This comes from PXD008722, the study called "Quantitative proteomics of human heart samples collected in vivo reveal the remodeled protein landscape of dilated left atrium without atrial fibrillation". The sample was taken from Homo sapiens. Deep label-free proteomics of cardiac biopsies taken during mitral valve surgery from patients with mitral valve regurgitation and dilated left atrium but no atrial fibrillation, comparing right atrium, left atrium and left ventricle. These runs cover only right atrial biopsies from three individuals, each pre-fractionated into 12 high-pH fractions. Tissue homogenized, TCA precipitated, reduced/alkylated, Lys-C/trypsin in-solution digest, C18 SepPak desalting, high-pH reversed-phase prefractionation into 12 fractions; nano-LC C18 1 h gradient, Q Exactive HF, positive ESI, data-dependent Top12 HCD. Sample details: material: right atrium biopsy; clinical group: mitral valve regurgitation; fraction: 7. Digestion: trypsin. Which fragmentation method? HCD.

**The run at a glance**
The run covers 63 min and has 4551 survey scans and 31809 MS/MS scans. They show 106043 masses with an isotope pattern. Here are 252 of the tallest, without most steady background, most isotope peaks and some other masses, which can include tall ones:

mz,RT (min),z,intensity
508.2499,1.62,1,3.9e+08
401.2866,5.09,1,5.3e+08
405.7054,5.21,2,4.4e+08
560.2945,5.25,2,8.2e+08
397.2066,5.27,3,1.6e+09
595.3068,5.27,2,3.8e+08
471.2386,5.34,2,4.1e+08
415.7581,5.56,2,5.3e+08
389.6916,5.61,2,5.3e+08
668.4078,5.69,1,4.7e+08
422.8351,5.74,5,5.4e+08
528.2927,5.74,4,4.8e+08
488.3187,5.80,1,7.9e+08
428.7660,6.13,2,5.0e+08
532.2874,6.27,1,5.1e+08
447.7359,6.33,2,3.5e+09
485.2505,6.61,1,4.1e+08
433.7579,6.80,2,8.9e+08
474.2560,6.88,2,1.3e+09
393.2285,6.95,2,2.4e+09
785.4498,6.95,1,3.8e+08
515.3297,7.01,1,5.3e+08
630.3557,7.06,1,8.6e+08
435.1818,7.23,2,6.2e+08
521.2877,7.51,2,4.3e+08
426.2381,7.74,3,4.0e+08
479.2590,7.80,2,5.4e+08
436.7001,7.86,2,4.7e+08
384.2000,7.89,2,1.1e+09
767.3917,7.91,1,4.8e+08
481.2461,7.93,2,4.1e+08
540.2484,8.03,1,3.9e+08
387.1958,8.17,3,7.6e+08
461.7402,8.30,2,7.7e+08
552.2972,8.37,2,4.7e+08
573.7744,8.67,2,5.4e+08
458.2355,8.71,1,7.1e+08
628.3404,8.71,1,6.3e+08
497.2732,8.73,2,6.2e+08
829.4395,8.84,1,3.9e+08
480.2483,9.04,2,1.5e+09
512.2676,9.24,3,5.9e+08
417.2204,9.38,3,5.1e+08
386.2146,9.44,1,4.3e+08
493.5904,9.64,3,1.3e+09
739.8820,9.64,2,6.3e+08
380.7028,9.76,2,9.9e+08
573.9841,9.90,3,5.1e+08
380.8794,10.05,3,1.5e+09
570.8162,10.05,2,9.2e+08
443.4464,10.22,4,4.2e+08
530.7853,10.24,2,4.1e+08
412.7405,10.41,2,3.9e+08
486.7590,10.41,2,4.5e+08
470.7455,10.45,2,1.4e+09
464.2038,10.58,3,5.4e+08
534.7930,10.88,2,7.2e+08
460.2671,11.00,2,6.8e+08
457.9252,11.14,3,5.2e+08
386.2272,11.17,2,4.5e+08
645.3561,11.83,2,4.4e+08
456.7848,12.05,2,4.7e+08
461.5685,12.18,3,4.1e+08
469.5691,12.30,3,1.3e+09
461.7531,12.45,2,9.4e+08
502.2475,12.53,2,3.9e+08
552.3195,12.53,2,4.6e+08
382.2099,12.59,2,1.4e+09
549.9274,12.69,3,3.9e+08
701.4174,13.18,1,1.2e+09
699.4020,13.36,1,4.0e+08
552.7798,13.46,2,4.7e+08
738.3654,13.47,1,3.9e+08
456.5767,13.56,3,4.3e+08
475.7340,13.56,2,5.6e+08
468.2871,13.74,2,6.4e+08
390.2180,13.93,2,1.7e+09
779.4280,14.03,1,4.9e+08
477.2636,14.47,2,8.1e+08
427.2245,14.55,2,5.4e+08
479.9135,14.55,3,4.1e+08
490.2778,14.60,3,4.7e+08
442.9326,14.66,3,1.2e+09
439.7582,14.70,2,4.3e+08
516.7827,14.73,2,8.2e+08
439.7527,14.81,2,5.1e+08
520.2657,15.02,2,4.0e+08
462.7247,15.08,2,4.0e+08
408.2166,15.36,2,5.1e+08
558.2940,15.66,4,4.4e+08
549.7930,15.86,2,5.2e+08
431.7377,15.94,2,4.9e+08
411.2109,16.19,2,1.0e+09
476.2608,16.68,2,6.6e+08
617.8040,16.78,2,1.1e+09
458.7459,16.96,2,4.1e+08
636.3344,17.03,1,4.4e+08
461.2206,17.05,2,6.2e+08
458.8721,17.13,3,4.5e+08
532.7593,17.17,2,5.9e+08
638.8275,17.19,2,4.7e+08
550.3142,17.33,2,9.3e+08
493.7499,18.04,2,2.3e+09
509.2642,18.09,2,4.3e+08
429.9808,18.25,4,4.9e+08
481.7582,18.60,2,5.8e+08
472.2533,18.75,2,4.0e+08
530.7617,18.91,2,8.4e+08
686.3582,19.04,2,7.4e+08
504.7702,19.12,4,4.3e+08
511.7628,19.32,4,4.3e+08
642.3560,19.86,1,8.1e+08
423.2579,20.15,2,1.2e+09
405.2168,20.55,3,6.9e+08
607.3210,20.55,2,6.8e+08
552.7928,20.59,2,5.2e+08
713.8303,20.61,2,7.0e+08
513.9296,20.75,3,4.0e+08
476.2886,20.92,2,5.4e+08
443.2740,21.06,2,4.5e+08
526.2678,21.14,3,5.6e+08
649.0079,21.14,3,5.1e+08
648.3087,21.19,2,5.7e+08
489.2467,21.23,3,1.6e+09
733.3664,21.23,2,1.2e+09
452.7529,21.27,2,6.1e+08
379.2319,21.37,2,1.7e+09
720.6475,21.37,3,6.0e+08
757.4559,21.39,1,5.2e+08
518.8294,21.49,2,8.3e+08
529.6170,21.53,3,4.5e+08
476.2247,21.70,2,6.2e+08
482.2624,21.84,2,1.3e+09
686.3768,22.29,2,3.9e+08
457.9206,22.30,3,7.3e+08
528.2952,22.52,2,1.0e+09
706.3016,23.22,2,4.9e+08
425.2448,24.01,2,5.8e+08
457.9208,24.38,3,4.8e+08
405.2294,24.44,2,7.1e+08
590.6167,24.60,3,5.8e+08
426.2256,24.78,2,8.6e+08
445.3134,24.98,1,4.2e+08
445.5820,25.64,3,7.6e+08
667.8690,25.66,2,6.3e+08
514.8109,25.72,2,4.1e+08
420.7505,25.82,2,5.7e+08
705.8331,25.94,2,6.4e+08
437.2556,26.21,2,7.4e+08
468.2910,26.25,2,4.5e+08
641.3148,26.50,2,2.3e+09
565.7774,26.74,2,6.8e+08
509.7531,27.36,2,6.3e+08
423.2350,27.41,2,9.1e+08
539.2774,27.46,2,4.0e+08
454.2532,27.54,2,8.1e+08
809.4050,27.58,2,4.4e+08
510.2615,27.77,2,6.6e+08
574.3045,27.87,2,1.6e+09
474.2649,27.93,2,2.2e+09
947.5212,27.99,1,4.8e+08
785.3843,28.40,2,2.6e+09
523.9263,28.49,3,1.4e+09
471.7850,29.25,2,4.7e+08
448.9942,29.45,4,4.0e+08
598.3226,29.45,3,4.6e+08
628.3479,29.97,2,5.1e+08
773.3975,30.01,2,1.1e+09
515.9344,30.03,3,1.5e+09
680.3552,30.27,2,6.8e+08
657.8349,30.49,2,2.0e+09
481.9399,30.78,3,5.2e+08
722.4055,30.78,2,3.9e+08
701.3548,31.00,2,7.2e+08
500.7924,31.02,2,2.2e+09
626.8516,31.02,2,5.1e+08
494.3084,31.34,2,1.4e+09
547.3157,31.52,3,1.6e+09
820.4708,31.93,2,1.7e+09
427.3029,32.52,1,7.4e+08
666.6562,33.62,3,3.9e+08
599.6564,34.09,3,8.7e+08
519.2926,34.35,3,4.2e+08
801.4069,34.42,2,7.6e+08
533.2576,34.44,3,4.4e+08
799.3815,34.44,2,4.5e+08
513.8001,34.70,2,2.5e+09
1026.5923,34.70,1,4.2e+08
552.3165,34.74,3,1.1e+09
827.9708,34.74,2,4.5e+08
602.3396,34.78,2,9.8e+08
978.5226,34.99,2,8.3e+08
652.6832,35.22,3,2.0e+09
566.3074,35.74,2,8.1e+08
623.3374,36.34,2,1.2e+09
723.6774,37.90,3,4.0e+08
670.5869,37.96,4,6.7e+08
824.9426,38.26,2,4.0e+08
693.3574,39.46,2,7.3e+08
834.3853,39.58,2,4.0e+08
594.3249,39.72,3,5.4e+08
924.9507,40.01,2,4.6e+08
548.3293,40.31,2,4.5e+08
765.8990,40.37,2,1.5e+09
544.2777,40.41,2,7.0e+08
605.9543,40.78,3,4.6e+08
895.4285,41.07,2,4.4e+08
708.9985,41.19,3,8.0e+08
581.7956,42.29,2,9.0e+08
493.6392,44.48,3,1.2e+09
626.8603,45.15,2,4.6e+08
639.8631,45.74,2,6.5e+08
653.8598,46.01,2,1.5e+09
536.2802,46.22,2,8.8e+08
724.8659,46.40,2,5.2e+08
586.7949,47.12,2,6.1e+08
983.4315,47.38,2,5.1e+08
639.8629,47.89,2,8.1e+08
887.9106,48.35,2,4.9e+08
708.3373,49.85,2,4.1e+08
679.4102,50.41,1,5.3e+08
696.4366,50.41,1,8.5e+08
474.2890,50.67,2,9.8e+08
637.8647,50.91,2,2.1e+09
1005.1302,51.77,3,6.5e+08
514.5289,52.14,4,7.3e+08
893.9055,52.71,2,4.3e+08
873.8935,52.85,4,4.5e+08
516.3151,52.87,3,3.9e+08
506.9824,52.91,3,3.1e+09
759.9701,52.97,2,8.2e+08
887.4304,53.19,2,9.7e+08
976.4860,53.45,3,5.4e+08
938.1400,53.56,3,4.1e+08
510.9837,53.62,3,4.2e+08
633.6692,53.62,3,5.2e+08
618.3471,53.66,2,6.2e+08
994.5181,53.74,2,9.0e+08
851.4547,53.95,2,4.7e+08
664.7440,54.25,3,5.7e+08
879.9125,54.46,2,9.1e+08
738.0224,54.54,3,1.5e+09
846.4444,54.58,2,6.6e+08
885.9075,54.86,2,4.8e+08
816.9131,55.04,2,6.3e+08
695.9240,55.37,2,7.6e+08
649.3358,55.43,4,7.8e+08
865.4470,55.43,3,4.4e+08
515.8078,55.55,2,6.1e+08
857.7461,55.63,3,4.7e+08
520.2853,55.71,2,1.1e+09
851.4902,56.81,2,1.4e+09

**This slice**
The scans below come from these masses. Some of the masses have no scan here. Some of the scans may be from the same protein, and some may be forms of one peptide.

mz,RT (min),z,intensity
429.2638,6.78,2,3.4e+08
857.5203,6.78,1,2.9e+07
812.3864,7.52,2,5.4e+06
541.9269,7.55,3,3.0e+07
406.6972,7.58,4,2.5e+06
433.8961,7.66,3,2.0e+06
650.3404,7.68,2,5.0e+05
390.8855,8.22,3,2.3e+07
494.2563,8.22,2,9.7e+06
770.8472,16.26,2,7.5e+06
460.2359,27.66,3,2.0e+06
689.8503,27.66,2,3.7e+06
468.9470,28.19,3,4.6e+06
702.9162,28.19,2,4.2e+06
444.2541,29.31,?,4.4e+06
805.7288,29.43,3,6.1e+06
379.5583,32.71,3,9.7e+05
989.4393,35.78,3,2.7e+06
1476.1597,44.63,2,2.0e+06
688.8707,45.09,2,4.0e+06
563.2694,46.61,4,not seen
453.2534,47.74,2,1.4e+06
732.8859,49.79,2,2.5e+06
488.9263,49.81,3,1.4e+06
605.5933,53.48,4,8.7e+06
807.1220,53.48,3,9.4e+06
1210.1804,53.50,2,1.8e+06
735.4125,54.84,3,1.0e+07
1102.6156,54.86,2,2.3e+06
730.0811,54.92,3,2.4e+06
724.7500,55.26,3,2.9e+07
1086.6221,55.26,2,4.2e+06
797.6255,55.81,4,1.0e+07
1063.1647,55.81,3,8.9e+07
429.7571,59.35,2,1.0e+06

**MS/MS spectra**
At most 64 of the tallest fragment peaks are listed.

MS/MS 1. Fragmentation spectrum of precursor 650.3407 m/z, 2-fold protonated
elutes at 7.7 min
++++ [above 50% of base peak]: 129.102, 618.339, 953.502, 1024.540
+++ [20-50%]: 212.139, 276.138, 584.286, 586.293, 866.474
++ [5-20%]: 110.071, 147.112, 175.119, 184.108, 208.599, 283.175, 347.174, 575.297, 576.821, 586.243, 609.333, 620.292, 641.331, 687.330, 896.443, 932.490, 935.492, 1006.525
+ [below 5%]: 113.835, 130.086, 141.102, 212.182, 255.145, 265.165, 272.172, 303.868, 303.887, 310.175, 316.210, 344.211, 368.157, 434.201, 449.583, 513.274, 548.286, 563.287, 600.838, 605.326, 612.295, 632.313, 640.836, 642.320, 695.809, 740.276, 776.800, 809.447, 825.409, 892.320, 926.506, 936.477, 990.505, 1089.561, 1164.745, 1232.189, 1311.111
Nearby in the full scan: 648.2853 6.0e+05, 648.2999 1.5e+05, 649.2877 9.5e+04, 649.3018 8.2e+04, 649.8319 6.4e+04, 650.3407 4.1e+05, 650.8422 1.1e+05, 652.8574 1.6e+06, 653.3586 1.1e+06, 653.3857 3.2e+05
Fragment ions: 147.112 (y1 +K), 310.175 (y2 +Y), 809.447 (y6), 866.474 (y7 +G), 953.502 (y8 +S), 1024.540 (y9 +A), 576.821 (y10^2 +K), 276.138 (b2 +M(+15.99)K), 347.174 (b3 +A), 434.201 (b4 +S), 990.505 (b9), 129.102 (y1-H2O), 130.086 (y1-NH3), 935.492 (y8-H2O), 936.477 (y8-NH3), 1006.525 (y9-H2O), 212.139 (b2-CH4SO), 283.175 (b3-CH4SO), 926.506 (b9-CH4SO), 1089.561 (b10-CH4SO), 618.339 (parent-CH4SO^2), 641.331 (parent-H2O^2)
Candidate: M(+15.99)KASGTLREYK
ID confidence: 99%
Other candidates: none found
From: Large ribosomal subunit protein eL20 (RPL18A, Q02543)

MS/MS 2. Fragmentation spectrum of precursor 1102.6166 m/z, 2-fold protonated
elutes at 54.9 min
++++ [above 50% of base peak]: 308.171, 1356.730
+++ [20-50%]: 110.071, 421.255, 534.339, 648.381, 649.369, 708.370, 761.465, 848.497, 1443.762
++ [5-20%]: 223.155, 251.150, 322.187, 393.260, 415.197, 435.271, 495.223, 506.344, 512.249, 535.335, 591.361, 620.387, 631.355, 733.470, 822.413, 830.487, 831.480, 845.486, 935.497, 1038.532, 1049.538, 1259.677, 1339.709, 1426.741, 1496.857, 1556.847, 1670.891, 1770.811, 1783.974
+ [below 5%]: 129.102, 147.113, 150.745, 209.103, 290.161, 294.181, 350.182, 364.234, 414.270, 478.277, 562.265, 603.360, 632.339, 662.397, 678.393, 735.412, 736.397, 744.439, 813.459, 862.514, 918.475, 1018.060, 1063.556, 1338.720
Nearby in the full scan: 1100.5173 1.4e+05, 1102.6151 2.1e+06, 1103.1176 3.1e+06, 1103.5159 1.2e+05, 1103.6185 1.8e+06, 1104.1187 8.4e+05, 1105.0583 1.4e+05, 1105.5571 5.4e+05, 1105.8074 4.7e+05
Fragment ions: 147.113 (y1 +K), 294.181 (y2 +F), 512.249 (y3 +W(+31.99)), 708.370 (y5 +PV), 822.413 (y6 +N), 935.497 (y7 +L), 1049.538 (y8 +N), 1259.677 (y10 +PL), 1356.730 (y11 +P), 1443.762 (y12 +S), 1556.847 (y13 +I), 1670.891 (y14 +N), 1783.974 (y15 +L), 308.171 (b3 +VAH), 421.255 (b4 +I), 534.339 (b5 +L), 648.381 (b6 +N), 761.465 (b7 +I), 848.497 (b8 +S), 1496.857 (b14), 129.102 (y1-H2O), 495.223 (y3-NH3), 918.475 (y7-NH3), 1339.709 (y11-NH3), 1426.741 (y12-NH3), 290.161 (b3-H2O), 631.355 (b6-NH3), 744.439 (b7-NH3), 830.487 (b8-H2O), 393.260 (a4), 506.344 (a5), 620.387 (a6), 733.470 (a7), 209.103 (AH internal), 223.155 (HI-CO internal), 251.150 (HI internal), 322.187 (AHI internal), 364.234 (HIL internal), 415.197 (PVW(+31.99) internal), 435.271 (AHIL internal), 478.277 (HILN internal), 562.265 (PVW(+31.99)F internal), 649.369 (PPLNLN internal), 110.071 (imm(H))
Candidate: VAHILNISPPLNLNPVW(+31.99)FK
ID confidence: 90%
Other candidates: none found
From: Hydroxysteroid dehydrogenase-like protein 2 (HSDL2, Q6YN16)

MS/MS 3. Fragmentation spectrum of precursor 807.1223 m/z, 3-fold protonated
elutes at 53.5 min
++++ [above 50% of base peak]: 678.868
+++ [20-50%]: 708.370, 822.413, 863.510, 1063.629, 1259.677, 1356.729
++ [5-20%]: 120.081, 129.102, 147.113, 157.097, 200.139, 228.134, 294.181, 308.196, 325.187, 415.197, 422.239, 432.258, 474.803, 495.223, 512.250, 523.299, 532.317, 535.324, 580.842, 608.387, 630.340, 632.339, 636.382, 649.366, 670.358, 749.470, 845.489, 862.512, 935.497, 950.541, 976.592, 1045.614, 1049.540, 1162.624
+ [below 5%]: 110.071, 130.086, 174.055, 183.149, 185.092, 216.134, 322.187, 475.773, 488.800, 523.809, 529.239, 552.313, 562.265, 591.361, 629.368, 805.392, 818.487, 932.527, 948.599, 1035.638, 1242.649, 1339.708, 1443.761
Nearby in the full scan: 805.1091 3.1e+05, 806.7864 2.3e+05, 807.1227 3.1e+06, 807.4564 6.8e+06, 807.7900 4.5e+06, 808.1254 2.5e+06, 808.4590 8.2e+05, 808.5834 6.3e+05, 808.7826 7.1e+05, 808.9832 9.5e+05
Relative to scan 2, this peptide measures about 215.13 Da heavier. Recurring here: that scan's y3, y5, y6, y7, y8, y10, y11 and y12. Moved by the same mass: scan 2's b3 to 523.299 (b5 here), b4 to 636.382 (b6 here), b5 to 749.470 (b7 here), b6 to 863.510 (b8 here), b7 to 976.592 (b9 here).
Fragment ions: 147.113 (y1 +K), 294.181 (y2 +F), 512.250 (y3 +W(+31.99)), 708.370 (y5 +PV), 822.413 (y6 +N), 935.497 (y7 +L), 1049.540 (y8 +N), 1162.624 (y9 +L), 1259.677 (y10 +P), 630.340 (y10^2), 1356.729 (y11 +P), 678.868 (y11^2), 1443.761 (y12 +S), 216.134 (b2 +SK), 523.299 (b5 +VAH), 636.382 (b6 +I), 749.470 (b7 +L), 863.510 (b8 +N), 432.258 (b8^2), 976.592 (b9 +I), 488.800 (b9^2), 1063.629 (b10 +S), 532.317 (b10^2), 580.842 (b11^2 +P), 629.368 (b12^2 +P), 129.102 (y1-H2O), 130.086 (y1-NH3), 495.223 (y3-NH3), 805.392 (y6-NH3), 1242.649 (y10-NH3), 1339.708 (y11-NH3), 670.358 (y11-NH3^2), 1045.614 (b10-H2O), 608.387 (a6), 948.599 (a9), 157.097 (SP-CO internal), 185.092 (SP internal), 200.139 (LN-CO internal), 228.134 (LN internal), 308.196 (PPL internal), 322.187 (AHI internal), 325.187 (PLN internal), 415.197 (PVW(+31.99) internal), 422.239 (PPLN internal), 529.239 (NPVW(+31.99) internal), 535.324 (PPLNL internal), 552.313 (PLNLN internal), 562.265 (PVW(+31.99)F internal), 649.366 (PPLNLN internal), 110.071 (imm(H)), 120.081 (imm(F))
Candidate: SKVAHILNISPPLNLNPVW(+31.99)FK
ID confidence: 90%
Other candidates: none found
From: Hydroxysteroid dehydrogenase-like protein 2 (HSDL2, Q6YN16)

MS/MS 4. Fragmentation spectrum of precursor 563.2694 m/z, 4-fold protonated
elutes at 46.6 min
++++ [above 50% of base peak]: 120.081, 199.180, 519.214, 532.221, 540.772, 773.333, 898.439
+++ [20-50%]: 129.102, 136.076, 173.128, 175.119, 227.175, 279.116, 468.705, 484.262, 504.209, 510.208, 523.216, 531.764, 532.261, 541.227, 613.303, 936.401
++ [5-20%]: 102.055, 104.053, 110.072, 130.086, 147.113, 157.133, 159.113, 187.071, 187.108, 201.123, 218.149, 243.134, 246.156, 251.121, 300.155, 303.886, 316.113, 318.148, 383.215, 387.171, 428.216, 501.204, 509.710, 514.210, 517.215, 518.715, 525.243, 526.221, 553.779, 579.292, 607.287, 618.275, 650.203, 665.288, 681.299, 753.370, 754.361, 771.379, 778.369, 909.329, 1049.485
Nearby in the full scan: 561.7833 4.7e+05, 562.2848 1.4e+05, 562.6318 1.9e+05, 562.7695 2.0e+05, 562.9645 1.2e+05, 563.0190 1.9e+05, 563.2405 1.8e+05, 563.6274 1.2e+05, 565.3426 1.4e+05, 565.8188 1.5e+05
Fragment ions: 175.119 (y1 +R), 246.156 (y2 +A), 383.215 (y3 +H), 484.262 (y4 +T), 613.303 (y5 +E), 773.333 (y6 +C(+57.02)), 387.171 (y6^2), 936.401 (y7 +Y), 468.705 (y7^2), 1049.485 (y8 +L), 525.243 (y8^2), 618.275 (y10^2 +GE), 771.379 (b6), 120.081 (b2-H2O^2), 607.287 (b5-NH3), 753.370 (b6-H2O), 754.361 (b6-NH3), 300.155 (IEG internal), 316.113 (EGE internal), 102.055 (imm(E)), 110.072 (imm(H)), 136.076 (imm(Y))
Candidate: QKGYFFIEGELYC(+57.02)ETHAR via the M+2 peak
ID confidence: 99%
Other candidates: none found
From: Isoform 2 of PDZ and LIM domain protein 3 (PDLIM3, Q53GG5-2) (or a close relative)

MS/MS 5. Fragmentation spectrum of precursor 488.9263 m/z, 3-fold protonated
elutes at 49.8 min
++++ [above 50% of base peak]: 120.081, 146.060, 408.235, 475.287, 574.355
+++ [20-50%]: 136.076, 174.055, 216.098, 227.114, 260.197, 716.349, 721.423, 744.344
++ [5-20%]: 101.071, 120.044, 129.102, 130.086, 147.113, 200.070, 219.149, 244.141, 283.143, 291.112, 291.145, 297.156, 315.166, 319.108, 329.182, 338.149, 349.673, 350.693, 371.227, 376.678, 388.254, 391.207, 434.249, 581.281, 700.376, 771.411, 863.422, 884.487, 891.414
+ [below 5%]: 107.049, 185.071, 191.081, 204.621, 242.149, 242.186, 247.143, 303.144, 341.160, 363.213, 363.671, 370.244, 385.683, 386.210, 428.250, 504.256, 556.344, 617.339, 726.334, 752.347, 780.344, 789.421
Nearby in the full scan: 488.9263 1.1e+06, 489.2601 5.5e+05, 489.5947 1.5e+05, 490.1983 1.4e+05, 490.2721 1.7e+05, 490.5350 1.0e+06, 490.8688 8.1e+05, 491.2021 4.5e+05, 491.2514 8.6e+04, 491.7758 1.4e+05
Fragment ions: 147.113 (y1 +K), 260.197 (y2 +L), 388.254 (y3 +Q), 475.287 (y4 +S), 574.355 (y5 +V), 721.423 (y6 +F), 884.487 (y7 +Y), 244.141 (b2 +SR), 391.207 (b3 +F), 581.281 (b4 +W(+3.99)), 291.145 (b4^2), 744.344 (b5 +Y), 891.414 (b6 +F), 129.102 (y1-H2O), 130.086 (y1-NH3), 242.186 (y2-H2O), 370.244 (y3-H2O), 371.227 (y3-NH3), 556.344 (y5-H2O), 227.114 (b2-NH3), 726.334 (b5-H2O), 363.671 (b5-H2O^2), 363.213 (a3), 716.349 (a5), 863.422 (a6), 216.098 (SQ internal), 219.149 (FV-CO internal), 242.149 (QL internal), 247.143 (FV internal), 297.156 (VSQ-H2O internal), 315.166 (VSQ internal), 329.182 (SQL internal), 338.149 (FW(+3.99) internal), 428.250 (VSQL internal), 101.071 (imm(Q)), 120.081 (imm(F)), 136.076 (imm(Y))
Candidate: SRFW(+3.99)YFVSQLK
ID confidence: 90%
Other candidates: none found
From: Large ribosomal subunit protein eL20 (RPL18A, Q02543)

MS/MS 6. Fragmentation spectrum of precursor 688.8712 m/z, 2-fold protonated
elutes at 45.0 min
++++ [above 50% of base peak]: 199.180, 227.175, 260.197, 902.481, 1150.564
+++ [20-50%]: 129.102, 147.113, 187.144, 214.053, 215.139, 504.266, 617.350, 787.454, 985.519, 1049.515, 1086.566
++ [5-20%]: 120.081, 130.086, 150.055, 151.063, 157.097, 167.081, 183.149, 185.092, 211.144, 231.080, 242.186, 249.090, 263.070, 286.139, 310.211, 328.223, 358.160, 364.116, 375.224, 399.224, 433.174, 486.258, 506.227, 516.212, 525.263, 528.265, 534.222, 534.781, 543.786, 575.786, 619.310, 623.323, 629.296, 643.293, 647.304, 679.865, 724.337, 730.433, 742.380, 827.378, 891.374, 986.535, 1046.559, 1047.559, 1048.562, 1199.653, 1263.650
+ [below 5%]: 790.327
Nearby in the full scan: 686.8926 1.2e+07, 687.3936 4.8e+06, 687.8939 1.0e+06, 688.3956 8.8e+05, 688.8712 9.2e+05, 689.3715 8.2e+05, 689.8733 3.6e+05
Fragment ions: 147.113 (y1 +K), 260.197 (y2 +I), 375.224 (y3 +D), 504.266 (y4 +E), 617.350 (y5 +I), 730.433 (y6 +L), 787.454 (y7 +G), 902.481 (y8 +D), 1049.515 (y9 +M(+15.99)), 525.263 (y9^2), 1150.564 (y10 +T), 575.786 (y10^2), 1263.650 (y11 +L), 227.175 (b2 +IL), 328.223 (b3 +T), 647.304 (b6 +M(+15.99)DG), 129.102 (y1-H2O), 130.086 (y1-NH3), 242.186 (y2-H2O), 486.258 (y4-H2O), 985.519 (y9-CH4SO), 1086.566 (y10-CH4SO), 543.786 (y10-CH4SO^2), 1199.653 (y11-CH4SO), 623.323 (y11-H2O^2), 310.211 (b3-H2O), 629.296 (b6-H2O), 742.380 (b7-H2O), 199.180 (a2), 619.310 (a6), 679.865 (parent-H2O^2), 187.144 (LT-CO internal), 215.139 (LT internal), 231.080 (TM(+15.99)-H2O internal), 249.090 (TM(+15.99) internal), 263.070 (M(+15.99)D internal), 286.139 (DGL internal), 358.160 (IED internal), 364.116 (TM(+15.99)D internal), 399.224 (DGLI internal), 433.174 (M(+15.99)DGL internal)
Candidate: ILTM(+15.99)DGLIEDIK
ID confidence: 99%
Other candidates: none found
From: Small ribosomal subunit protein bS21m (MRPS21, P82921)

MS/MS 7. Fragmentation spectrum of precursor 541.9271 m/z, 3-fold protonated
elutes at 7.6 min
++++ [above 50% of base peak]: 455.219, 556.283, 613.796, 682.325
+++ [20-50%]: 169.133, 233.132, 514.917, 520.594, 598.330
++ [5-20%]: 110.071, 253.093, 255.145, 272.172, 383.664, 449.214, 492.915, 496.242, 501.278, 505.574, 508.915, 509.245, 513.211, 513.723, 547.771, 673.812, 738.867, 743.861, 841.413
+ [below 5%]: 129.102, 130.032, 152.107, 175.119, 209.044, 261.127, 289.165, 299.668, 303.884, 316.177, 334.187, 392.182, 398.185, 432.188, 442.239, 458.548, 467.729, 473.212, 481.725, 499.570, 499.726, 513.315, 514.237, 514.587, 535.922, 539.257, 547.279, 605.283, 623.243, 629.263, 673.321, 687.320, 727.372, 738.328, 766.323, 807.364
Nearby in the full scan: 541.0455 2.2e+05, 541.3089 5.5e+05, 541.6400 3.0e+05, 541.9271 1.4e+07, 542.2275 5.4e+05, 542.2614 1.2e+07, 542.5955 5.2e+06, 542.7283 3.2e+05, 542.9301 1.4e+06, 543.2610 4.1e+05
Fragment ions: 175.119 (y1 +R), 272.172 (y2 +P), 501.278 (y4 +TQ), 598.330 (y5 +P), 299.668 (y5^2), 727.372 (y6 +E), 841.413 (y7 +N), 556.283 (y9^2 +NR), 613.796 (y10^2 +D), 682.325 (y11^2 +H), 455.219 (y11^3), 738.867 (y12^2 +L), 492.915 (y12^3), 261.127 (b2 +M(+15.99)L), 398.185 (b3 +H), 513.211 (b4 +D), 392.182 (b6^2 +NR), 513.723 (b8^2 +NE), 255.145 (y2-NH3), 547.279 (y9-H2O^2), 547.771 (y9-NH3^2), 605.283 (y10-NH3^2), 673.321 (y11-H2O^2), 673.812 (y11-NH3^2), 334.187 (b3-CH4SO), 449.214 (b4-CH4SO), 766.323 (b6-NH3), 383.664 (b6-NH3^2), 233.132 (a2), 520.594 (parent-CH4SO^3), 535.922 (parent-H2O^3), 253.093 (HD internal), 514.237 (NRNE internal), 110.071 (imm(H))
Candidate: M(+15.99)LHDNRNEPTQPR
ID confidence: 99%
Other candidates: none found
From: Isoform 2 of PDZ and LIM domain protein 3 (PDLIM3, Q53GG5-2) (or a close relative)

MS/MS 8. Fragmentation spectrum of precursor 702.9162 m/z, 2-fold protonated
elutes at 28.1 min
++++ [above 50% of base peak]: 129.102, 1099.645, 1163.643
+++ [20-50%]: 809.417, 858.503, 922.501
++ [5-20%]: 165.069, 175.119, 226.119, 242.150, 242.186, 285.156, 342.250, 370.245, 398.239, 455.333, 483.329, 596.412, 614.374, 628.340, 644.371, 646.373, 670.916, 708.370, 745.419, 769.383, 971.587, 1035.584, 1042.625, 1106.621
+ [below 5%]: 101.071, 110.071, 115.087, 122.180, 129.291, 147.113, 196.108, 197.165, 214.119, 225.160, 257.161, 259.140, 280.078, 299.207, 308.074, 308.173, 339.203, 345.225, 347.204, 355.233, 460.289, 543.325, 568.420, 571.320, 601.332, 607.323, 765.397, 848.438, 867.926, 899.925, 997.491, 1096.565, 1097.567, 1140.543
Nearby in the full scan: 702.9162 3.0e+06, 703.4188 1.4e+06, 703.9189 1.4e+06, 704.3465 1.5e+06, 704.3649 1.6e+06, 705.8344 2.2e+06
Fragment ions: 175.119 (y1 +R), 347.204 (y3 +AT), 460.289 (y4 +L), 607.323 (y5 +M(+15.99)), 708.370 (y6 +T), 809.417 (y7 +T), 922.501 (y8 +L), 1035.584 (y9 +I), 1106.621 (y10 +A), 1163.643 (y11 +G), 646.373 (y12^2 +K), 242.186 (b2 +LK), 299.207 (b3 +G), 370.245 (b4 +A), 483.329 (b5 +I), 596.412 (b6 +L), 259.140 (y2-NH3), 543.325 (y5-CH4SO), 644.371 (y6-CH4SO), 745.419 (y7-CH4SO), 858.503 (y8-CH4SO), 971.587 (y9-CH4SO), 1042.625 (y10-CH4SO), 1099.645 (y11-CH4SO), 614.374 (y12-CH4SO^2), 225.160 (b2-NH3), 342.250 (a4), 455.333 (a5), 568.420 (a6), 670.916 (parent-CH4SO^2), 242.150 (GAI internal), 257.161 (KGA internal), 355.233 (GAIL internal)
Candidate: LKGAILTTM(+15.99)LATR
ID confidence: 99%
Other candidates: none found
From: Calcium/calmodulin-dependent protein kinase type II subunit beta (CAMK2B, Q13554) (or a close relative)
Apparently also in the isolation window: M(+15.99)C(+57.02)PQLQQYEM(+15.99)HGPEGLR, 3+, precursor 702.65. Ions: 308.074 (b2), 345.225 (y3), 571.320 (y5), 628.340 (y6), 765.397 (y7)

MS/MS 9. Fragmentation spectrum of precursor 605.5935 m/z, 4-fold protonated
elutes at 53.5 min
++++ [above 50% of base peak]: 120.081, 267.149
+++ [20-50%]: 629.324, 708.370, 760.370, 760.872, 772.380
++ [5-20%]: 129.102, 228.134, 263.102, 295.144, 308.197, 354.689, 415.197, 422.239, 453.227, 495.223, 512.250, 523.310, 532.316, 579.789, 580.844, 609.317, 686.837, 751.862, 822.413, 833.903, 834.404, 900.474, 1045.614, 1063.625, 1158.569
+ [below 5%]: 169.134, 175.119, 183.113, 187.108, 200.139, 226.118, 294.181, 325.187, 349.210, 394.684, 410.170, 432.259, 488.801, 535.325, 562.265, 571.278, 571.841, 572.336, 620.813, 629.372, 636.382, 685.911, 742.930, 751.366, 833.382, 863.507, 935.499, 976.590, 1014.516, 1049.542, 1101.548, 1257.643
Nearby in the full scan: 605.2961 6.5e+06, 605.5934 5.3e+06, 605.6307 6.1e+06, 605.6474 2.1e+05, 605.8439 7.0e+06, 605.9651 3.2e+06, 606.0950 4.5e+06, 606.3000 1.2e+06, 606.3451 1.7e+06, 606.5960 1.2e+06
Same neutral mass as scan 3, in a different charge state and at about the same time. Recurring here: that scan's b11^2, b12^2, y2, y3, y5, y6, y7 and y8.
Fragment ions: 294.181 (y2 +FK), 512.250 (y3 +W(+31.99)), 708.370 (y5 +PV), 354.689 (y5^2), 822.413 (y6 +N), 935.499 (y7 +L), 1049.542 (y8 +N), 636.382 (b6), 863.507 (b8 +LN), 432.259 (b8^2), 976.590 (b9 +I), 488.801 (b9^2), 1063.625 (b10 +S), 532.316 (b10^2), 580.844 (b11^2 +P), 629.372 (b12^2 +P), 685.911 (b13^2 +L), 742.930 (b14^2 +N), 129.102 (y1-H2O), 495.223 (y3-NH3), 1045.614 (b10-H2O), 523.310 (b10-H2O^2), 571.841 (b11-H2O^2), 308.197 (PPL internal), 325.187 (PLN internal), 415.197 (PVW(+31.99) internal), 422.239 (PPLN internal), 535.325 (PPLNL internal), 562.265 (PVW(+31.99)F internal), 120.081 (imm(F))
Candidate: SKVAHILNISPPLNLNPVW(+31.99)FK
ID confidence: 90%
Other candidates: none found
From: Hydroxysteroid dehydrogenase-like protein 2 (HSDL2, Q6YN16)

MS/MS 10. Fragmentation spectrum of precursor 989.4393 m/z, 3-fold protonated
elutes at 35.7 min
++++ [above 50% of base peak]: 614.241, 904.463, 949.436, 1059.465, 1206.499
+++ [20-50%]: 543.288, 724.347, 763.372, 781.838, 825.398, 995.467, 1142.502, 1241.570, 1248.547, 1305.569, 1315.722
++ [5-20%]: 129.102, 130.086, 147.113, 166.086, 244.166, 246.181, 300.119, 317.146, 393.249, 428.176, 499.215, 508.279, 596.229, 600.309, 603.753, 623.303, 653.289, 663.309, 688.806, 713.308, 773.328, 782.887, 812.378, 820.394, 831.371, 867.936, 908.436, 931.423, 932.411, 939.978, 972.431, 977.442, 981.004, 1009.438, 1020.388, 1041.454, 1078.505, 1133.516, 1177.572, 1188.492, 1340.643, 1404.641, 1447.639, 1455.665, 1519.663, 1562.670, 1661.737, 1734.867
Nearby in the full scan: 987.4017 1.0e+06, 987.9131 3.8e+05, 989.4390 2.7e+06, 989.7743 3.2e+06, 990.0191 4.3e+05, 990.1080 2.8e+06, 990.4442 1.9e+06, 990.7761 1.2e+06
Fragment ions: 147.113 (y1 +K), 246.181 (y2 +V), 393.249 (y3 +F), 508.279 (y4 +D), 623.303 (y5 +D), 724.347 (y6 +T), 825.398 (y7 +T), 972.431 (y8 +M(+15.99)), 1059.465 (y9 +S), 1206.499 (y10 +M(+15.99)), 603.753 (y10^2), 1305.569 (y11 +V), 653.289 (y11^2), 1404.641 (y12 +V), 1519.663 (y13 +D), 1009.438 (y18^2), 543.288 (b6), 600.309 (b7 +G), 763.372 (b8 +Y), 820.394 (b9 +G), 949.436 (b10 +E), 1133.516 (b12 +PS), 1248.547 (b13 +D), 688.806 (b14^2 +Q), 1447.639 (b15 +A), 1562.670 (b16 +D), 781.838 (b16^2), 1661.737 (b17 +V), 831.371 (b17^2), 129.102 (y1-H2O), 130.086 (y1-NH3), 908.436 (y8-CH4SO), 995.467 (y9-CH4SO), 1041.454 (y9-H2O), 1142.502 (y10-CH4SO), 1188.492 (y10-H2O), 1241.570 (y11-CH4SO), 1340.643 (y12-CH4SO), 1455.665 (y13-CH4SO), 977.442 (y18-CH4SO^2), 931.423 (b10-H2O), 932.411 (b10-NH3), 773.328 (b16-NH3^2), 300.119 (PSD internal), 428.176 (PSDQ internal), 499.215 (PSDQA internal), 614.241 (PSDQAD internal)
Candidate: SKGGNVGYGEPSDQADVVM(+15.99)SM(+15.99)TTDDFVK
ID confidence: 99%
Other candidates: none found
From: Hydroxysteroid dehydrogenase-like protein 2 (HSDL2, Q6YN16)

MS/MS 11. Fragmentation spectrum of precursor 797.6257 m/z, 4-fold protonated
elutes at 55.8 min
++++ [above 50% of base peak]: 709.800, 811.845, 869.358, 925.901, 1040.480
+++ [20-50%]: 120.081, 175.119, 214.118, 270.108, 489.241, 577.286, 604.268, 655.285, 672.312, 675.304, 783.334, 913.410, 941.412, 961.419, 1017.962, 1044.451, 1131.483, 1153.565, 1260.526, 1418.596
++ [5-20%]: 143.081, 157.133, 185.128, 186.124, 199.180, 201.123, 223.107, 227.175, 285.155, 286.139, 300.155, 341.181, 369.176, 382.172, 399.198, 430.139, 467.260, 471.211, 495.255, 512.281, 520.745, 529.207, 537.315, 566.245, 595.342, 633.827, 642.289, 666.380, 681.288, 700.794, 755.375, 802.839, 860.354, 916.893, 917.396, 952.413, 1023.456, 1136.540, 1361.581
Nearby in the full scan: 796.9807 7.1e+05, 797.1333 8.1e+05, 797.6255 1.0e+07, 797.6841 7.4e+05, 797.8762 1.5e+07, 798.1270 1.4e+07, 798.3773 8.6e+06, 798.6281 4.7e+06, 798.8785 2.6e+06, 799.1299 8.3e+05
Fragment ions: 175.119 (y1 +R), 489.241 (y4 +AQD), 604.268 (y5 +D), 675.304 (y6 +A), 913.410 (y8 +TH), 1044.451 (y9 +M), 1131.483 (y10 +S), 566.245 (y10^2), 1260.526 (y11 +E), 1361.581 (y12 +T), 681.288 (y12^2), 1418.596 (y13 +G), 709.800 (y13^2), 783.334 (y14^2 +F), 811.845 (y15^2 +G), 869.358 (y16^2 +D), 925.901 (y17^2 +I), 961.419 (y18^2 +A), 1017.962 (y19^2 +L), 143.081 (b2 +AA), 214.118 (b3 +A), 285.155 (b4 +A), 399.198 (b5 +N), 512.281 (b6 +L), 672.312 (b7 +C(+57.02)), 941.412 (b10 +PGD), 1040.480 (b11 +V), 1153.565 (b12 +I), 700.794 (y13-H2O^2), 802.839 (y15-H2O^2), 860.354 (y16-H2O^2), 916.893 (y17-H2O^2), 917.396 (y17-NH3^2), 952.413 (y18-H2O^2), 382.172 (b5-NH3), 495.255 (b6-NH3), 655.285 (b7-NH3), 1023.456 (b11-NH3), 1136.540 (b12-NH3), 186.124 (a3), 157.133 (LA-CO internal), 185.128 (LA internal), 199.180 (IL-CO internal), 227.175 (IL internal), 270.108 (PGD internal), 286.139 (IDG internal), 300.155 (AID internal), 369.176 (PGDV internal), 430.139 (C(+57.02)PGD internal), 595.342 (PGDVIL internal), 120.081 (imm(F))
Candidate: AAAANLC(+57.02)PGDVILAIDGFGTESMTHADAQDR
ID confidence: 99%
Other candidates: none found
From: Isoform 2 of PDZ and LIM domain protein 3 (PDLIM3, Q53GG5-2) (or a close relative)

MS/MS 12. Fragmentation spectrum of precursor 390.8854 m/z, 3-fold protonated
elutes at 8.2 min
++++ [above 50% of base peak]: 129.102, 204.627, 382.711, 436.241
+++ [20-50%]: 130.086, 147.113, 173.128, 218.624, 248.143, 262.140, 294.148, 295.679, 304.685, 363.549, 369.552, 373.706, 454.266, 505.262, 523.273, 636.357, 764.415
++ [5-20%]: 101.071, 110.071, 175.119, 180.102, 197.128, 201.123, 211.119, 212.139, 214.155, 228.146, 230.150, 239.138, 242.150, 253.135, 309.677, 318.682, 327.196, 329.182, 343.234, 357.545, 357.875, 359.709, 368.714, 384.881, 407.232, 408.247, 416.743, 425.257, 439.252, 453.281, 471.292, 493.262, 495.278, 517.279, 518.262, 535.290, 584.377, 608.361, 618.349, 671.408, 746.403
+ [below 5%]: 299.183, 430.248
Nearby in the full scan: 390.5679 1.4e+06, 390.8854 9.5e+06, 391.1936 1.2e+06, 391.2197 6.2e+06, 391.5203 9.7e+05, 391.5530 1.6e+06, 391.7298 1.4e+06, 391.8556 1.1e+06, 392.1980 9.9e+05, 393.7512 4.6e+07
Fragment ions: 147.113 (y1 +K), 294.148 (y2 +M(+15.99)), 407.232 (y3 +I), 535.290 (y4 +Q), 228.146 (b2 +AR), 299.183 (b3 +A), 436.241 (b4 +H), 218.624 (b4^2), 523.273 (b5 +S), 262.140 (b5^2), 636.357 (b6 +I), 318.682 (b6^2), 764.415 (b7 +Q), 382.711 (b7^2), 439.252 (b8^2 +I), 129.102 (y1-H2O), 130.086 (y1-NH3), 230.150 (y2-CH4SO), 343.234 (y3-CH4SO), 471.292 (y4-CH4SO), 517.279 (y4-H2O), 518.262 (y4-NH3), 584.377 (y5-CH4SO), 671.408 (y6-CH4SO), 211.119 (b2-NH3), 505.262 (b5-H2O), 253.135 (b5-H2O^2), 618.349 (b6-H2O), 309.677 (b6-H2O^2), 746.403 (b7-H2O), 373.706 (b7-H2O^2), 430.248 (b8-H2O^2), 408.247 (a4), 495.278 (a5), 608.361 (a6), 369.552 (parent-CH4SO^3), 384.881 (parent-H2O^3), 173.128 (SI-CO internal), 201.123 (SI internal), 214.155 (IQ-CO internal), 242.150 (IQ internal), 329.182 (SIQ internal), 101.071 (imm(Q)), 110.071 (imm(H))
Candidate: ARAHSIQIM(+15.99)K
ID confidence: 99%
Other candidates: none found
From: Large ribosomal subunit protein eL20 (RPL18A, Q02543)

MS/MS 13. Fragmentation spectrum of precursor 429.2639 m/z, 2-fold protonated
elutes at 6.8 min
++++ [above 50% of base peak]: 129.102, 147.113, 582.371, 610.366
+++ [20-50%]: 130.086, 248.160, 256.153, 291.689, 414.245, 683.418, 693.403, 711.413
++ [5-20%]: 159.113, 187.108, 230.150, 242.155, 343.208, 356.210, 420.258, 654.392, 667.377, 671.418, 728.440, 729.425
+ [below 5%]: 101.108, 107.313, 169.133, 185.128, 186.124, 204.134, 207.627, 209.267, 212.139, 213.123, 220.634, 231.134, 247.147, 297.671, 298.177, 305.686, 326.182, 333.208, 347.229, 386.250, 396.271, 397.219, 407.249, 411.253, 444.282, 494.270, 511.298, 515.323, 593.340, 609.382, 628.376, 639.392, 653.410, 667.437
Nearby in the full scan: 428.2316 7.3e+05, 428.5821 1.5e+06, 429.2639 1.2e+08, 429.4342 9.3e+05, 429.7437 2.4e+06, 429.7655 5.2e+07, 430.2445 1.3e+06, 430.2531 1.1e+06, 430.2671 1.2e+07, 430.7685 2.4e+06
Fragment ions: 147.113 (y1 +K), 248.160 (y2 +T), 347.229 (y3 +V), 444.282 (y4 +P), 515.323 (y5 +A), 671.418 (y6 +R), 187.108 (b2 +SV), 343.208 (b3 +R), 414.245 (b4 +A), 207.627 (b4^2), 511.298 (b5 +P), 256.153 (b5^2), 610.366 (b6 +V), 305.686 (b6^2), 711.413 (b7 +T), 356.210 (b7^2), 129.102 (y1-H2O), 130.086 (y1-NH3), 230.150 (y2-H2O), 231.134 (y2-NH3), 653.410 (y6-H2O), 654.392 (y6-NH3), 326.182 (b3-NH3), 397.219 (b4-NH3), 494.270 (b5-NH3), 247.147 (b5-H2O^2), 593.340 (b6-NH3), 693.403 (b7-H2O), 159.113 (a2), 386.250 (a4), 582.371 (a6), 683.418 (a7), 420.258 (parent-H2O^2), 298.177 (PVT internal), 101.108 (imm(K))
Candidate: SVRAPVTK
ID confidence: 99%
Other candidates: none found
From: Isoform 2 of PDZ and LIM domain protein 3 (PDLIM3, Q53GG5-2) (or a close relative)

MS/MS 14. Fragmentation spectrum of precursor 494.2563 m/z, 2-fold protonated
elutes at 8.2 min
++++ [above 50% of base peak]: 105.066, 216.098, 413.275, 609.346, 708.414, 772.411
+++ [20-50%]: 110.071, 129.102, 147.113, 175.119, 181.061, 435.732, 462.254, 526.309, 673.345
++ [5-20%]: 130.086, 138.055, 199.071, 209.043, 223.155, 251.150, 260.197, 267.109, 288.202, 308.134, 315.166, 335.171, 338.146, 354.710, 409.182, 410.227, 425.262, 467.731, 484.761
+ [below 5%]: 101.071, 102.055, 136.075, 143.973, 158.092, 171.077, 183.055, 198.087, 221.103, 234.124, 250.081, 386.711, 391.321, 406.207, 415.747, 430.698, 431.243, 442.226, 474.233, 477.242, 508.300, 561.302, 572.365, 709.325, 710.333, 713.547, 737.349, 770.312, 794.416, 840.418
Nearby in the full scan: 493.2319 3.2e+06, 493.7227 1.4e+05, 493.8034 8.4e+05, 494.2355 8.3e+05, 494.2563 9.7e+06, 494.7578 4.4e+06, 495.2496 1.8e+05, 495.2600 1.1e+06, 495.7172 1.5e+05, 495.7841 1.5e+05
Fragment ions: 175.119 (y1 +R), 288.202 (y2 +L), 425.262 (y3 +H), 526.309 (y4 +T), 673.345 (y5 +M(+15.99)), 772.411 (y6 +V), 386.711 (y6^2), 216.098 (b2 +SQ), 315.166 (b3 +V), 158.092 (y1-NH3), 508.300 (y4-H2O), 609.346 (y5-CH4SO), 708.414 (y6-CH4SO), 354.710 (y6-CH4SO^2), 442.226 (y7-NH3^2), 198.087 (b2-H2O), 199.071 (b2-NH3), 462.254 (parent-CH4SO^2), 101.071 (imm(Q)), 110.071 (imm(H))
Candidate: SQVM(+15.99)THLR
ID confidence: 99%
Other candidates: none found
From: Amyloid-beta precursor protein (APP, P05067)

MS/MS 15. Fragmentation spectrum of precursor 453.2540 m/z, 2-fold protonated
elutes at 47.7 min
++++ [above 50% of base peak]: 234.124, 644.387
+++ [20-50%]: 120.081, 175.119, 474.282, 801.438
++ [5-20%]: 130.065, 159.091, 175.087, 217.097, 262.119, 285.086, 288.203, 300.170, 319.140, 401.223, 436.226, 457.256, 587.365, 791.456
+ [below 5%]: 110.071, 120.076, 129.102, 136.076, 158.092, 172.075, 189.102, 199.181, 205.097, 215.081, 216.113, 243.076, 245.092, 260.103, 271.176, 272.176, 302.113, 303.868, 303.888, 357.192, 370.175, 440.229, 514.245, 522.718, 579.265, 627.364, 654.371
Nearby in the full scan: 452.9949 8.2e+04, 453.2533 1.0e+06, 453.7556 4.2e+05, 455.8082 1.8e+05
Fragment ions: 175.119 (y1 +R), 288.203 (y2 +L), 474.282 (y3 +W), 587.365 (y4 +I), 644.387 (y5 +G), 791.456 (y6 +F), 262.119 (b2 +NF), 319.140 (b3 +G), 158.092 (y1-NH3), 271.176 (y2-NH3), 457.256 (y3-NH3), 627.364 (y5-NH3), 245.092 (b2-NH3), 302.113 (b3-NH3), 234.124 (a2), 205.097 (FG internal), 272.176 (IW-CO internal), 300.170 (IW internal), 357.192 (GIW internal), 120.081 (imm(F)), 159.091 (imm(W))
Candidate: NFGIWLR
ID confidence: 99%
Other candidates: none found
From: Large ribosomal subunit protein eL20 (RPL18A, Q02543)

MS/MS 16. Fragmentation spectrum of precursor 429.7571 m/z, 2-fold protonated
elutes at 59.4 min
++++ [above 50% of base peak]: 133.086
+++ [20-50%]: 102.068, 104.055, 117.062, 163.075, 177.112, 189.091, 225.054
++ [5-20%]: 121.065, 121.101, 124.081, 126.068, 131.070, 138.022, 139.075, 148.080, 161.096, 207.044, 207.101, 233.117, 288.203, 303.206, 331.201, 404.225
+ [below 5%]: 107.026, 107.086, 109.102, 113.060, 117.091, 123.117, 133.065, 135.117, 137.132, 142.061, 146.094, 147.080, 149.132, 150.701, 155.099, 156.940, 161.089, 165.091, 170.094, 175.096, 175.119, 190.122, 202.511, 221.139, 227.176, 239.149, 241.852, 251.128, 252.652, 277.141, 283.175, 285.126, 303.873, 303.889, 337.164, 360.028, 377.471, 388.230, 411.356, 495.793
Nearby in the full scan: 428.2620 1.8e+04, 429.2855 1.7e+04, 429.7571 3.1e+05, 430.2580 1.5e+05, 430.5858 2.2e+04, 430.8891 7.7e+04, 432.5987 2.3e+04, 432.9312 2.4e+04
Fragment ions: none made
Candidate: none found

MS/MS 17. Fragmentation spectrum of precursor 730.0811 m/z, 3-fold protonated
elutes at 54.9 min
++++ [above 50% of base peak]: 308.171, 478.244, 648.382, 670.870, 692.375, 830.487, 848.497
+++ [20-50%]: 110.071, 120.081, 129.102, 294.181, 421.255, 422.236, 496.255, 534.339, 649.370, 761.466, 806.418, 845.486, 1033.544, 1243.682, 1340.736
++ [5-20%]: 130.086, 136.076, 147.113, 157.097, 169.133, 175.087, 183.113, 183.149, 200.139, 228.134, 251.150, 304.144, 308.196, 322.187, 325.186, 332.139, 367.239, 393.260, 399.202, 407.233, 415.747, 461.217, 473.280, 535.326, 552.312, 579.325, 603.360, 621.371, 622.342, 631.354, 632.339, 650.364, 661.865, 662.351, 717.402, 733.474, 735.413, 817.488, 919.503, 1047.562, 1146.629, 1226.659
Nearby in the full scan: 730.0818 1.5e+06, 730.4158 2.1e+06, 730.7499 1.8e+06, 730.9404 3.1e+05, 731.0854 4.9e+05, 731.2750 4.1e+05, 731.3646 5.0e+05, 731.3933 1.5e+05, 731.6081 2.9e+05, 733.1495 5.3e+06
Against scan 2, the neutral mass is about 16.00 Da lighter. Recurring here: scan 2's b3, b4, b5, b6, b7, b8, y1 and y2. Shifted by that mass: scan 2's y3 to 496.255, y5 to 692.375, y6 to 806.418, y7 to 919.503, y8 to 1033.544.
Fragment ions: 147.113 (y1 +K), 294.181 (y2 +F), 496.255 (y3 +W(+15.99)), 692.375 (y5 +PV), 806.418 (y6 +N), 919.503 (y7 +L), 1033.544 (y8 +N), 1146.629 (y9 +L), 1243.682 (y10 +P), 622.342 (y10^2), 1340.736 (y11 +P), 670.870 (y11^2), 308.171 (b3 +VAH), 421.255 (b4 +I), 534.339 (b5 +L), 648.382 (b6 +N), 761.466 (b7 +I), 848.497 (b8 +S), 473.280 (b9^2 +P), 129.102 (y1-H2O), 130.086 (y1-NH3), 478.244 (y3-H2O), 1226.659 (y10-NH3), 631.354 (b6-NH3), 830.487 (b8-H2O), 415.747 (b8-H2O^2), 393.260 (a4), 733.474 (a7), 200.139 (LN-CO internal), 228.134 (LN internal), 251.150 (HI internal), 308.196 (PPL internal), 322.187 (AHI internal), 325.186 (PLN internal), 399.202 (PVW(+15.99) internal), 422.236 (PPLN internal), 535.326 (PPLNL internal), 552.312 (PLNLN internal), 649.370 (PPLNLN internal), 110.071 (imm(H)), 120.081 (imm(F))
Candidate: VAHILNISPPLNLNPVW(+15.99)FK
ID confidence: 75%
Other candidates: none found
From: Hydroxysteroid dehydrogenase-like protein 2 (HSDL2, Q6YN16), if the peptide is right

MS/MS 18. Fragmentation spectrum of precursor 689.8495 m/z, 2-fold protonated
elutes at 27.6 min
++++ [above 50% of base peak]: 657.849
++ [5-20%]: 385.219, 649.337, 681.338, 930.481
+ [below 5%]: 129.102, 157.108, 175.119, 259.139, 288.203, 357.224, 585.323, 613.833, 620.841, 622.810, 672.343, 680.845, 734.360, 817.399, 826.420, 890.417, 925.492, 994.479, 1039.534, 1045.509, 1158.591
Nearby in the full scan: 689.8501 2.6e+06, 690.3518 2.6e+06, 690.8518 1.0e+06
Fragment ions: 175.119 (y1 +R), 734.360 (y6), 994.479 (y8 +LM(+15.99)), 385.219 (b3 +RLD), 890.417 (b7), 157.108 (y1-H2O), 259.139 (y2-NH3), 817.399 (y7-CH4SO), 930.481 (y8-CH4SO), 1045.509 (y9-CH4SO), 1158.591 (y10-CH4SO), 826.420 (b7-CH4SO), 925.492 (b8-CH4SO), 1039.534 (b9-CH4SO), 357.224 (a3), 657.849 (parent-CH4SO^2), 680.845 (parent-H2O^2), 681.338 (parent-NH3^2)
Candidate: RLDLM(+15.99)MNVNTR
ID confidence: 85%
Other candidates: none found
From: Hydroxysteroid dehydrogenase-like protein 2 (HSDL2, Q6YN16)

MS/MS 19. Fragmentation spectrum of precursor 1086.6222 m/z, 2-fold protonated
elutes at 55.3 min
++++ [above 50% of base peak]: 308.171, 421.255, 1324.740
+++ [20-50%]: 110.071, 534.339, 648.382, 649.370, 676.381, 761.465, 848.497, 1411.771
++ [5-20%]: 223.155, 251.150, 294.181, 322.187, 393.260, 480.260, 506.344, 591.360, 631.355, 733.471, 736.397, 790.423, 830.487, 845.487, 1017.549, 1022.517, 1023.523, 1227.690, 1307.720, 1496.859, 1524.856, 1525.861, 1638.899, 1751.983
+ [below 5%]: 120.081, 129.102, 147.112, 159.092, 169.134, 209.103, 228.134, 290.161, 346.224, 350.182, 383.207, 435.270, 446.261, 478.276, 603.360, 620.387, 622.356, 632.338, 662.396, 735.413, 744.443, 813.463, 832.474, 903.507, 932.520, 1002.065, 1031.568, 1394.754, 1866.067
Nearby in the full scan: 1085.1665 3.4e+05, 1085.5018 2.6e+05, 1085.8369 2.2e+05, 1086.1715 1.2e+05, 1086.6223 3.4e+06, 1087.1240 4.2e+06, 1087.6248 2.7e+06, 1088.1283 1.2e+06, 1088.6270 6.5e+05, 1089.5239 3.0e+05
Compared with scan 2, the neutral mass is about 31.99 Da lighter. Recurring here: that scan's b4, b5, b6, b7, b8, b14, y1 and y2. Moved by the same mass: that scan's y3 to 480.260, y5 to 676.381, y6 to 790.423, y7 to 903.507, y8 to 1017.549.
Fragment ions: 147.112 (y1 +K), 294.181 (y2 +F), 480.260 (y3 +W), 676.381 (y5 +PV), 790.423 (y6 +N), 903.507 (y7 +L), 1017.549 (y8 +N), 1227.690 (y10 +PL), 1324.740 (y11 +P), 1411.771 (y12 +S), 1524.856 (y13 +I), 1638.899 (y14 +N), 1751.983 (y15 +L), 308.171 (b3 +VAH), 421.255 (b4 +I), 534.339 (b5 +L), 648.382 (b6 +N), 761.465 (b7 +I), 848.497 (b8 +S), 1496.859 (b14), 129.102 (y1-H2O), 1307.720 (y11-NH3), 1394.754 (y12-NH3), 290.161 (b3-H2O), 631.355 (b6-NH3), 744.443 (b7-NH3), 830.487 (b8-H2O), 393.260 (a4), 506.344 (a5), 620.387 (a6), 733.471 (a7), 209.103 (AH internal), 223.155 (HI-CO internal), 228.134 (LN internal), 251.150 (HI internal), 322.187 (AHI internal), 383.207 (PVW internal), 435.270 (AHIL internal), 478.276 (HILN internal), 649.370 (PPLNLN internal), 110.071 (imm(H)), 120.081 (imm(F)), 159.092 (imm(W)), 1525.861 (y13 isotope)
Candidate: VAHILNISPPLNLNPVWFK
ID confidence: 99%
Other candidates: none found
From: Hydroxysteroid dehydrogenase-like protein 2 (HSDL2, Q6YN16)

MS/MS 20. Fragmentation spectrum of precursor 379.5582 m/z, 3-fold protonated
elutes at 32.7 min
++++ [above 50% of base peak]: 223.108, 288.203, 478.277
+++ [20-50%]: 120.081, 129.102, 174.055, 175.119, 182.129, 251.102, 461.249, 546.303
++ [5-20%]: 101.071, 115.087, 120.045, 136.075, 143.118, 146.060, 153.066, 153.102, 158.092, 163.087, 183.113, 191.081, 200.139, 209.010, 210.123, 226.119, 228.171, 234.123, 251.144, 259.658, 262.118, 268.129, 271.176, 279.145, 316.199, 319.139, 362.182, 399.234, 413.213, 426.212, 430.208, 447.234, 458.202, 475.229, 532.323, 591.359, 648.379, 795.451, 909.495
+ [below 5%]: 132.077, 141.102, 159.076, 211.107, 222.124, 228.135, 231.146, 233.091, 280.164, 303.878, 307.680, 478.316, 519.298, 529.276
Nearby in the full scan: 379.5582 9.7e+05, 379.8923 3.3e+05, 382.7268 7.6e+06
Fragment ions: 175.119 (y1 +R), 288.203 (y2 +L), 478.277 (y3 +W(+3.99)), 591.359 (y4 +I), 648.379 (y5 +G), 795.451 (y6 +F), 909.495 (y7 +N), 519.298 (y8^2 +K), 228.171 (b2 +VK), 546.303 (b5 +NFG), 158.092 (y1-NH3), 271.176 (y2-NH3), 461.249 (y3-NH3), 529.276 (b5-NH3), 234.123 (NF-CO internal), 262.118 (NF internal), 319.139 (NFG internal), 447.234 (KNFG internal), 120.081 (imm(F))
Candidate: VKNFGIW(+3.99)LR
ID confidence: 90%
Other candidates: none found
From: Large ribosomal subunit protein eL20 (RPL18A, Q02543)

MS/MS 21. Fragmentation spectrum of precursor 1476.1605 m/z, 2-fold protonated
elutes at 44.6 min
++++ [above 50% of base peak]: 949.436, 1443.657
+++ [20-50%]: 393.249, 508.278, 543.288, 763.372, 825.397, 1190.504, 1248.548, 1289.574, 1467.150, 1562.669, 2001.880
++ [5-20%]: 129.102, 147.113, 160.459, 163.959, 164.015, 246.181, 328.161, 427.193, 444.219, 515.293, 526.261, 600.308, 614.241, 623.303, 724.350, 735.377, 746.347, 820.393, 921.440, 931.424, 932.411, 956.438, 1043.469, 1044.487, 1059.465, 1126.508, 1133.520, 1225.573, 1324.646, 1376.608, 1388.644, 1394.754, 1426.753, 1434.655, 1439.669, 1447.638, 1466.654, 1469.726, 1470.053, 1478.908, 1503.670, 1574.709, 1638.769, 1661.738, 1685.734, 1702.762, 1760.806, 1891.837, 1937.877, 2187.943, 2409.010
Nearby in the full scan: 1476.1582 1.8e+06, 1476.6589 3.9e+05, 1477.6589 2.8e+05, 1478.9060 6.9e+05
Fragment ions: 147.113 (y1 +K), 246.181 (y2 +V), 393.249 (y3 +F), 508.278 (y4 +D), 623.303 (y5 +D), 724.350 (y6 +T), 825.397 (y7 +T), 956.438 (y8 +M), 1043.469 (y9 +S), 1190.504 (y10 +M(+15.99)), 1289.574 (y11 +V), 1388.644 (y12 +V), 1503.670 (y13 +D), 1574.709 (y14 +A), 1702.762 (y15 +Q), 2001.880 (y18 +PSD), 2187.943 (y20 +GE), 444.219 (b5), 543.288 (b6 +V), 600.308 (b7 +G), 763.372 (b8 +Y), 820.393 (b9 +G), 949.436 (b10 +E), 1133.520 (b12 +PS), 1248.548 (b13 +D), 1376.608 (b14 +Q), 1447.638 (b15 +A), 1562.669 (b16 +D), 1661.738 (b17 +V), 1760.806 (b18 +V), 129.102 (y1-H2O), 1126.508 (y10-CH4SO), 1225.573 (y11-CH4SO), 1324.646 (y12-CH4SO), 1439.669 (y13-CH4SO), 1638.769 (y15-CH4SO), 1685.734 (y15-NH3), 1937.877 (y18-CH4SO), 427.193 (b5-NH3), 526.261 (b6-NH3), 746.347 (b8-NH3), 931.424 (b10-H2O), 932.411 (b10-NH3), 515.293 (a6), 735.377 (a8), 921.440 (a10), 1443.657 (parent-CH4SO^2), 1466.654 (parent-H2O^2), 1467.150 (parent-NH3^2), 328.161 (GGNV internal), 614.241 (PSDQAD internal)
Candidate: SKGGNVGYGEPSDQADVVM(+15.99)SMTTDDFVK via the M+1 peak
ID confidence: 70%
Other candidates: SKGGNVGYGEPSDQADVVMSM(+15.99)TTDDFVK via the M+1 peak (25%)
The doubt is over which residue is modified.
From: Hydroxysteroid dehydrogenase-like protein 2 (HSDL2, Q6YN16)

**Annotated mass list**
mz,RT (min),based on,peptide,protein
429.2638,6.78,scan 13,SVRAPVTK,PDLIM3 (or a close relative)
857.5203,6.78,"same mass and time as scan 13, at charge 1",SVRAPVTK,PDLIM3 (or a close relative)
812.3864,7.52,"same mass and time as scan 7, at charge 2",M(+15.99)LHDNRNEPTQPR,PDLIM3 (or a close relative)
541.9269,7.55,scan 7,M(+15.99)LHDNRNEPTQPR,PDLIM3 (or a close relative)
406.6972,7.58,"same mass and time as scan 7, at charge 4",M(+15.99)LHDNRNEPTQPR,PDLIM3 (or a close relative)
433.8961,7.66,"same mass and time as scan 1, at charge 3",M(+15.99)KASGTLREYK,RPL18A
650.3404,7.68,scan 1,M(+15.99)KASGTLREYK,RPL18A
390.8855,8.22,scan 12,ARAHSIQIM(+15.99)K,RPL18A
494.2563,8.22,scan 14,SQVM(+15.99)THLR,APP
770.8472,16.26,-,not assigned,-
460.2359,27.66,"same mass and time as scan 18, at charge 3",RLDLM(+15.99)MNVNTR,HSDL2
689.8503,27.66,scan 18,RLDLM(+15.99)MNVNTR,HSDL2
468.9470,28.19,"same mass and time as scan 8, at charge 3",LKGAILTTM(+15.99)LATR,CAMK2B (or a close relative)
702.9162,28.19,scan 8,LKGAILTTM(+15.99)LATR,CAMK2B (or a close relative)
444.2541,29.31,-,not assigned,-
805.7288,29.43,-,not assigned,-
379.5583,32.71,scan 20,VKNFGIW(+3.99)LR,RPL18A
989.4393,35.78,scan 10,SKGGNVGYGEPSDQADVVM(+15.99)SM(+15.99)TTDDFVK,HSDL2
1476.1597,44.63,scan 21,SKGGNVGYGEPSDQADVVM(+15.99)SMTTDDFVK via the M+1 peak (site uncertain),HSDL2
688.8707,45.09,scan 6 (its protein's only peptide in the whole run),ILTM(+15.99)DGLIEDIK,MRPS21 (rests on one peptide)
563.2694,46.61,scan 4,QKGYFFIEGELYC(+57.02)ETHAR via the M+2 peak,PDLIM3 (or a close relative)
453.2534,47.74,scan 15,NFGIWLR,RPL18A
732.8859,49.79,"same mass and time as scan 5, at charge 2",SRFW(+3.99)YFVSQLK,RPL18A
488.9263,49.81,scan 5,SRFW(+3.99)YFVSQLK,RPL18A
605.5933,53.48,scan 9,SKVAHILNISPPLNLNPVW(+31.99)FK,HSDL2
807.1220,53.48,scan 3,SKVAHILNISPPLNLNPVW(+31.99)FK,HSDL2
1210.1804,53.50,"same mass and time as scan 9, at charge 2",SKVAHILNISPPLNLNPVW(+31.99)FK,HSDL2
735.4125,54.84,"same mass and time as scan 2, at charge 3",VAHILNISPPLNLNPVW(+31.99)FK,HSDL2
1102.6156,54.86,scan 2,VAHILNISPPLNLNPVW(+31.99)FK,HSDL2
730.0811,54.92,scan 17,VAHILNISPPLNLNPVW(+15.99)FK (uncertain),"HSDL2, if the peptide is right"
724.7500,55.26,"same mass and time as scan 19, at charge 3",VAHILNISPPLNLNPVWFK,HSDL2
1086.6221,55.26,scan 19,VAHILNISPPLNLNPVWFK,HSDL2
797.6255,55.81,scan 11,AAAANLC(+57.02)PGDVILAIDGFGTESMTHADAQDR,PDLIM3 (or a close relative)
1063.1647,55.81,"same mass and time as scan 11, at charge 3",AAAANLC(+57.02)PGDVILAIDGFGTESMTHADAQDR,PDLIM3 (or a close relative)
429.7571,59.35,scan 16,not assigned,-

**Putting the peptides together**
- Scans 1, 5, 12, 15 and 20: 5 peptides of Large ribosomal subunit protein eL20 (RPL18A, Q02543). These scans cover residues 1-11, 42-52, 75-83 and 119-128 of its 176 residues.
- Scans 2, 3, 9, 10, 18, 19 and 21: 4 peptides of Hydroxysteroid dehydrogenase-like protein 2 (HSDL2, Q6YN16). These scans cover residues 117-127, 143-163 and 351-378 of its 418 residues. Scan 17 may belong here too.
- Scans 4, 7, 11 and 13: 4 peptides of Isoform 2 of PDZ and LIM domain protein 3 (PDLIM3, Q53GG5-2). These scans cover residues 38-68, 188-200, 225-232 and 281-298 of its 316 residues. Each could also come from a close relative.